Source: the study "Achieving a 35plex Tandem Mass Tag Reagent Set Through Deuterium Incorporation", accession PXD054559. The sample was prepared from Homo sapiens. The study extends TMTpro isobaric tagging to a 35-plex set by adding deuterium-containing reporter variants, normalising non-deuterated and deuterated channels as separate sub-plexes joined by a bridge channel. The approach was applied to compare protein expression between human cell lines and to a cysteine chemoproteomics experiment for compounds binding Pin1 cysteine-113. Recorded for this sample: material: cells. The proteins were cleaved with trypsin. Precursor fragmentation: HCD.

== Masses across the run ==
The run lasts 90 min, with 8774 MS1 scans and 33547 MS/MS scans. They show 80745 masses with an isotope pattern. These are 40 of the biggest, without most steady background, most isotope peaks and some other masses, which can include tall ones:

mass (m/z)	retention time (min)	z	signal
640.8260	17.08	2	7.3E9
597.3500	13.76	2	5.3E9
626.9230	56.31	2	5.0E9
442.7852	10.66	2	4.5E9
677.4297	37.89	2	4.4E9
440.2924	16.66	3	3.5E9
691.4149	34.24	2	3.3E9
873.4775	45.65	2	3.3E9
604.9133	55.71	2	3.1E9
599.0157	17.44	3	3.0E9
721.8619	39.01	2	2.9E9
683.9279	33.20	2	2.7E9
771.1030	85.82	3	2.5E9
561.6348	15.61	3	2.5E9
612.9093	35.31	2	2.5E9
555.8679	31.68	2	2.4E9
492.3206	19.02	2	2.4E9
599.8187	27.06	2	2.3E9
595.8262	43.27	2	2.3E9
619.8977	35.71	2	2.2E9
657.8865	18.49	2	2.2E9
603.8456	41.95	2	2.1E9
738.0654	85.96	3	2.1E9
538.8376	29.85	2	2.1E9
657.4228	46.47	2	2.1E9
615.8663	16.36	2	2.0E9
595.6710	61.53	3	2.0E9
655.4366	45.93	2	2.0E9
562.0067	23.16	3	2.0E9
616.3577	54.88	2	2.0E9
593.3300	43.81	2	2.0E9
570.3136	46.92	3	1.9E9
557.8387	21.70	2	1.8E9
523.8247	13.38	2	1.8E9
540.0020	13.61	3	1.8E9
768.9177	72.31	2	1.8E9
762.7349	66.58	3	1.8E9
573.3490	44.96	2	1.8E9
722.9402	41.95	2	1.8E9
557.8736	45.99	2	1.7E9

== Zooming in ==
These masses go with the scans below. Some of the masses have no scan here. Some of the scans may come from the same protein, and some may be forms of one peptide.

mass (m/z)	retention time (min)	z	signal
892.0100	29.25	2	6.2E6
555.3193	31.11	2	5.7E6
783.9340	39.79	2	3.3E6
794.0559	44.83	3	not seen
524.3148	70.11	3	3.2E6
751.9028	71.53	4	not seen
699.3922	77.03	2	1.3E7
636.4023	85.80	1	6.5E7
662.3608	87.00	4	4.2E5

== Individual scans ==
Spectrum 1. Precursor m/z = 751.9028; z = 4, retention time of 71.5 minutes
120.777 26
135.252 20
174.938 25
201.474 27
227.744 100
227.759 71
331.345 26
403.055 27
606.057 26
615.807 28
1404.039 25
Proposed sequence: unidentified

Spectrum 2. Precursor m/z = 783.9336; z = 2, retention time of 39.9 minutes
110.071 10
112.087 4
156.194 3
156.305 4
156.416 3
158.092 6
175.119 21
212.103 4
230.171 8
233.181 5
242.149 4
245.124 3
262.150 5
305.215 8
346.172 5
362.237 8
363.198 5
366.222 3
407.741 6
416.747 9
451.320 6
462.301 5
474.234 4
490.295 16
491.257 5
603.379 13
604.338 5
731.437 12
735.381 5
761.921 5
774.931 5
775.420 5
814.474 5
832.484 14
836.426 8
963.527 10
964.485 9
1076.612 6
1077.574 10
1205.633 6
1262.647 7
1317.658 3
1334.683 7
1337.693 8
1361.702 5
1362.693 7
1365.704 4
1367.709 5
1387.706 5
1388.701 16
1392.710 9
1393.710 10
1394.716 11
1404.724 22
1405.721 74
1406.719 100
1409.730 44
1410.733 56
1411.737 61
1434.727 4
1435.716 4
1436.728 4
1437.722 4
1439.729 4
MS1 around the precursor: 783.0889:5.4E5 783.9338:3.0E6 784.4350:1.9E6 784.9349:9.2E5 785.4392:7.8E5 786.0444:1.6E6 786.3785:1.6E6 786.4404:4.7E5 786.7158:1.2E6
Proposed sequence: (+304.21)-GQLQTMLQTSR, 0.99
Ions assigned: 175.119 [y1]; 490.295 [b2]; 832.484 [b5]; 603.379 [b3]; 731.437 [b4]; 1077.574 [y9]; 963.527 [b6]; 964.485 [y8]; 836.426 [y7]; 305.215 [whole tag]; 362.237 [b1]; 1076.612 [b7]; 1205.633 [y10]; 158.092 [y1-NH3]; 491.257 [y4]; 775.420 [parent-NH3++]; 735.381 [y6]; 814.474 [b5-H2O]; 604.338 [y5]; 462.301 [a2]; 262.150 [y2]; 774.931 [parent-H2O++]; 363.198 [y3]; 346.172 [y3-NH3]; 112.087 [R-NH3 immonium]; 474.234 [y4-NH3]; 245.124 [y2-NH3]

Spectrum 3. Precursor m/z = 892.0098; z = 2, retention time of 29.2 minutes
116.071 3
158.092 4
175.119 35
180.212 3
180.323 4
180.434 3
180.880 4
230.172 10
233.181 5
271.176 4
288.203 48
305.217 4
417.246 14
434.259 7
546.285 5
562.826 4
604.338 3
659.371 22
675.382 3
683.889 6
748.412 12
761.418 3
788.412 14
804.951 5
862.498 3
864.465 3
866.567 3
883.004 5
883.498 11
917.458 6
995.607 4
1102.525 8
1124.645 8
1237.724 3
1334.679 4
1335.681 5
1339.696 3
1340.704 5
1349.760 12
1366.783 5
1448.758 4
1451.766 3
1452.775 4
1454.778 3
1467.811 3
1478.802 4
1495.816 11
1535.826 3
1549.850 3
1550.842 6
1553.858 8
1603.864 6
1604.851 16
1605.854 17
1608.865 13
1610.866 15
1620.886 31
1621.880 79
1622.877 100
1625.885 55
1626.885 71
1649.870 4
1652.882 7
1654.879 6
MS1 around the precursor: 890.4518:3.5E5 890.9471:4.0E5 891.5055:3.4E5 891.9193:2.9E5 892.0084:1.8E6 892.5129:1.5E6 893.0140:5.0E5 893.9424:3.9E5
Proposed sequence: (+304.21)-EK(+304.21)EELEEIR, 0.99
Ions assigned: 288.203 [y2]; 175.119 [y1]; 659.371 [y5]; 788.412 [y6]; 417.246 [y3]; 748.412 [b7++]; 1349.760 [y8]; 1495.816 [b7]; 883.498 [parent-NH3++]; 1124.645 [b4]; 434.259 [b1]; 683.889 [b6++]; 917.458 [y7]; 804.951 [b8++]; 546.285 [y4]; 1366.783 [b6]; 883.004 [parent-H2O++]; 1478.802 [b7-NH3]; 305.217 [whole tag]; 271.176 [y2-NH3]; 158.092 [y1-NH3]; 995.607 [b3]; 562.826 [b4++]; 1467.811 [a7]; 675.382 [y8++]; 1237.724 [b5]; 866.567 [b2]

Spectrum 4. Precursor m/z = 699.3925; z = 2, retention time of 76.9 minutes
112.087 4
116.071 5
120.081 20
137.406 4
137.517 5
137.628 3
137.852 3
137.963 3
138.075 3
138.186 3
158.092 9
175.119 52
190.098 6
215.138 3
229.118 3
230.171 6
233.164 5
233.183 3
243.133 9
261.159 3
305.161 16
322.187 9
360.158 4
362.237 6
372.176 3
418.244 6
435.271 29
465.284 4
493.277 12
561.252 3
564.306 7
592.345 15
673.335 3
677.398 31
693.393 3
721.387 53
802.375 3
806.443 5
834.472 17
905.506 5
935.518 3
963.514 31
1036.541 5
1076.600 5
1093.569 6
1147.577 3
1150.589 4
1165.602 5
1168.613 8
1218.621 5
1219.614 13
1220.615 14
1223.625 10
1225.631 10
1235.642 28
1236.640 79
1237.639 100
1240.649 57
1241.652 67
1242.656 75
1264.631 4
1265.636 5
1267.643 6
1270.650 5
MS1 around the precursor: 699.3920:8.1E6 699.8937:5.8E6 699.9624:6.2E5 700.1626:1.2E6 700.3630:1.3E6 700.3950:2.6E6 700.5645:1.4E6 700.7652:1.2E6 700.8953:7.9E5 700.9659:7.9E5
Proposed sequence: (+304.21)-GMVEIELFR, 0.99
Ions assigned: 721.387 [b4]; 175.119 [y1]; 963.514 [b6]; 677.398 [y5]; 435.271 [y3]; 120.081 [F immonium]; 834.472 [b5]; 305.161 [y2-NH3]; 592.345 [b3]; 493.277 [b2]; 322.187 [y2]; 158.092 [y1-NH3]; 362.237 [b1]; 418.244 [y3-NH3]; 905.506 [y7]; 806.443 [y6]; 1036.541 [y8]; 1076.600 [b7]; 112.087 [R-NH3 immonium]; 360.158 [int MVE]; 465.284 [a2]; 372.176 [int EIE]; 693.393 [a4]; 935.518 [a6]

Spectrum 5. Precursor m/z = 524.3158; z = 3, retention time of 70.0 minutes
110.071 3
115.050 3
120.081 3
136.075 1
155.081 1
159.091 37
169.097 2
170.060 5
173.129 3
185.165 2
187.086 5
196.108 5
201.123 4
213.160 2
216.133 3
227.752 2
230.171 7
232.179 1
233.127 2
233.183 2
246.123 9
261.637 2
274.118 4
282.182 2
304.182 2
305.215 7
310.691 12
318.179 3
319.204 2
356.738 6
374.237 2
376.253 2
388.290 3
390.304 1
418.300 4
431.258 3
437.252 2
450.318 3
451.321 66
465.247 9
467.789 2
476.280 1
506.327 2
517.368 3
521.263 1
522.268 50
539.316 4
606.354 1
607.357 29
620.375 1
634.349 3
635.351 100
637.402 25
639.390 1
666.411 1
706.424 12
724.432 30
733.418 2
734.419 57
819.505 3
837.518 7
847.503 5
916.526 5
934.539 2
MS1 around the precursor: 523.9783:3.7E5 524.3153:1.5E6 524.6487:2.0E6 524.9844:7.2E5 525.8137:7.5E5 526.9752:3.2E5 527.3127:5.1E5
Proposed sequence: (+304.21)-C(+57.02)GLVLSWK(+304.21), 0.99
Ions assigned: 635.351 [b3]; 451.321 [y1]; 734.419 [b4]; 522.268 [b2]; 159.091 [W immonium]; 724.432 [y3]; 607.357 [a3]; 637.402 [y2]; 310.691 [y2-NH3++]; 706.424 [y3-H2O]; 246.123 [int SW-CO]; 465.247 [b1]; 837.518 [y4]; 305.215 [whole tag]; 916.526 [b6-H2O]; 847.503 [b5]; 274.118 [int SW]; 201.123 [int LS]; 173.129 [int LS-CO]; 819.505 [y4-H2O]; 934.539 [b6]; 185.165 [int LV-CO]; 213.160 [int LV]; 319.204 [y2++]; 437.252 [a1]; 620.375 [y2-NH3]

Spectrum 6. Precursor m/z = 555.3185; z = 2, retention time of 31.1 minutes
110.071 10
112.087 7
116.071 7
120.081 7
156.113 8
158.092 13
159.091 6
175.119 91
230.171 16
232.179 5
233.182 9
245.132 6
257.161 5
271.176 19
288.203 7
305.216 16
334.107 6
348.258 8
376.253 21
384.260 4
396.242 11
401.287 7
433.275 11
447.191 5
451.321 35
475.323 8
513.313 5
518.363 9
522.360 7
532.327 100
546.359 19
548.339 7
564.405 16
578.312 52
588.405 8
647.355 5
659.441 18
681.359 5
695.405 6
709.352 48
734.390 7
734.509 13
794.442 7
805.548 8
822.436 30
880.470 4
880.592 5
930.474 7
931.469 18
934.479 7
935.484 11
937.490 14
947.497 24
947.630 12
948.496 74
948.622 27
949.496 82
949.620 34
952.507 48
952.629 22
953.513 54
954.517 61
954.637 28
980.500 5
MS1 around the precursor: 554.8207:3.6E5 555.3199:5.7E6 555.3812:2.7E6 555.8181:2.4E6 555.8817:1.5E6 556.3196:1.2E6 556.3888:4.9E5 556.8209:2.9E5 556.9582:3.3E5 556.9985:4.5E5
Proposed sequence: (+304.21)-ASDMLIR, 0.99
Ions assigned: 532.327 [y4]; 175.119 [y1]; 578.312 [b3]; 709.352 [b4]; 822.436 [b5]; 376.253 [b1]; 271.176 [y2-NH3]; 305.216 [whole tag]; 158.092 [y1-NH3]; 348.258 [a1]; 794.442 [a5]; 288.203 [y2]; 734.390 [y6]; 401.287 [y3]; 112.087 [R-NH3 immonium]; 334.107 [int SDM]; 647.355 [y5]; 447.191 [int SDML]; 681.359 [a4]; 384.260 [y3-NH3]

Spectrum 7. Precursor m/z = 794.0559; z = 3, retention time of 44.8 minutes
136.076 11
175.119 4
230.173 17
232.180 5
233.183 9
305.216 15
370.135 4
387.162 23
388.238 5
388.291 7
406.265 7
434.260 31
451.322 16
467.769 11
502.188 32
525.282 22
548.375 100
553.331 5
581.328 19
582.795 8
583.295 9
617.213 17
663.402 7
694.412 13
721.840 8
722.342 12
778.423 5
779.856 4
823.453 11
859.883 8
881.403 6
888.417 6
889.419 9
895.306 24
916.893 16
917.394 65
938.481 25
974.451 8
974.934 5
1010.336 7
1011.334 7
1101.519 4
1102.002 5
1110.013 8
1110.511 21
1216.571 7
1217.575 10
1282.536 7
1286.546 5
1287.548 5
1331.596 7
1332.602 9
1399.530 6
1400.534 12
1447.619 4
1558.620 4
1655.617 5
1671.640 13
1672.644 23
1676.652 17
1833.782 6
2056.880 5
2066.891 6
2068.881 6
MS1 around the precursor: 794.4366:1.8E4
Proposed sequence: (+304.21)-EFLEDYDDDRDDPK(+304.21), 0.99
Ions assigned: 548.375 [y2]; 502.188 [int DDDR]; 434.260 [b1]; 938.481 [b5]; 387.162 [int DDR]; 525.282 [y6++]; 581.328 [b2]; 916.893 [b12++]; 451.322 [y1]; 305.216 [whole tag]; 694.412 [b3]; 722.342 [y9++ isotope]; 467.769 [y5++]; 136.076 [Y immonium]; 823.453 [b4]; 1217.575 [b7 isotope]; 583.295 [y7++ isotope]; 1332.602 [b8 isotope]; 721.840 [y9++]; 582.795 [y7++]; 1216.571 [b7]; 406.265 [a1]; 1331.596 [b8]; 663.402 [y3]; 778.423 [y4]; 553.331 [a2]

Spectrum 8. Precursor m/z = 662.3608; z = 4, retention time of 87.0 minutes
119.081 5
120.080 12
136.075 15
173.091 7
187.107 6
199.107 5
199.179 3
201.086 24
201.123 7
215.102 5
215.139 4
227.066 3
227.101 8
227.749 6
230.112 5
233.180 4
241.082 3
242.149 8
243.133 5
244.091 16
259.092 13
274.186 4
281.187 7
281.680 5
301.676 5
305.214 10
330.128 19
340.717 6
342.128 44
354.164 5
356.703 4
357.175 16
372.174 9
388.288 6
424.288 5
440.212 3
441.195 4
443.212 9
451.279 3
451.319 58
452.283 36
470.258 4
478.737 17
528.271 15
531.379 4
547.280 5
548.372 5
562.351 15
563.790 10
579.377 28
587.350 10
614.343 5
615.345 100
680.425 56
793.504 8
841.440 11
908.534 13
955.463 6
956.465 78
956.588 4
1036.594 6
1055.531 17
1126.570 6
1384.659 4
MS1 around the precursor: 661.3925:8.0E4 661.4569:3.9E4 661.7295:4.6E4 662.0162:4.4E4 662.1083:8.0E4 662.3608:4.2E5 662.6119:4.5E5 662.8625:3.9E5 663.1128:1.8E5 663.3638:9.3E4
Proposed sequence: (+304.21)-FYPEDVAEELIQDITQK(+304.21), 0.99
Ions assigned: 615.345 [b2]; 956.465 [b5]; 451.319 [y1]; 680.425 [y3]; 342.128 [int PED]; 452.283 [b1]; 579.377 [y2]; 201.086 [int AE]; 330.128 [int AEE]; 1055.531 [b6]; 244.091 [int QD]; 357.175 [int IQD]; 136.075 [Y immonium]; 562.351 [y2-NH3]; 908.534 [y5]; 259.092 [int EE]; 120.080 [F immonium]; 841.440 [b4]; 305.214 [whole tag]; 587.350 [a2]; 372.174 [int EEL]; 443.212 [int AEEL]; 793.504 [y4]; 227.101 [int PE]; 242.149 [int IQ]; 173.091 [int AE-CO]; 187.107 [int DV-CO]; 1036.594 [y6]; 340.717 [y3++]; 1126.570 [b7]; 424.288 [a1]; 230.112 [int TQ]; 281.680 [y2-NH3++]; 243.133 [int EL]; 215.102 [int DV]; 354.164 [int EEL-H2O]; 199.107 [int PE-CO]; 215.139 [int IT]; 1384.659 [b9]; 470.258 [int LIQD]; 441.195 [int PEDV]; 241.082 [int EE-H2O]

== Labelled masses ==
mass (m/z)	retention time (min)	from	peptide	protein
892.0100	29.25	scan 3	(+304.21)-EK(+304.21)EELEEIR	RBM25
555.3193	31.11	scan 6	(+304.21)-ASDMLIR	RBM25
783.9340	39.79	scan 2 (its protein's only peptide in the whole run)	(+304.21)-GQLQTMLQTSR	CNTROB (rests on one peptide)
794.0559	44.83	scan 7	(+304.21)-EFLEDYDDDRDDPK(+304.21)	RBM25
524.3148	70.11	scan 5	(+304.21)-C(+57.02)GLVLSWK(+304.21)	RBM25
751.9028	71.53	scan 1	unknown	-
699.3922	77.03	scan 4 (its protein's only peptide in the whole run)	(+304.21)-GMVEIELFR	SMC5 (rests on one peptide)
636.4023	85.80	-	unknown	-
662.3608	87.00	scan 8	(+304.21)-FYPEDVAEELIQDITQK(+304.21)	EZR

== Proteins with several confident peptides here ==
- Scans 3, 5, 6 and 7: 4 peptides of RNA-binding protein 25 (RBM25, P49756). These scans cover residues 98-104, 110-117, 498-511 and 539-547 of its 843 residues.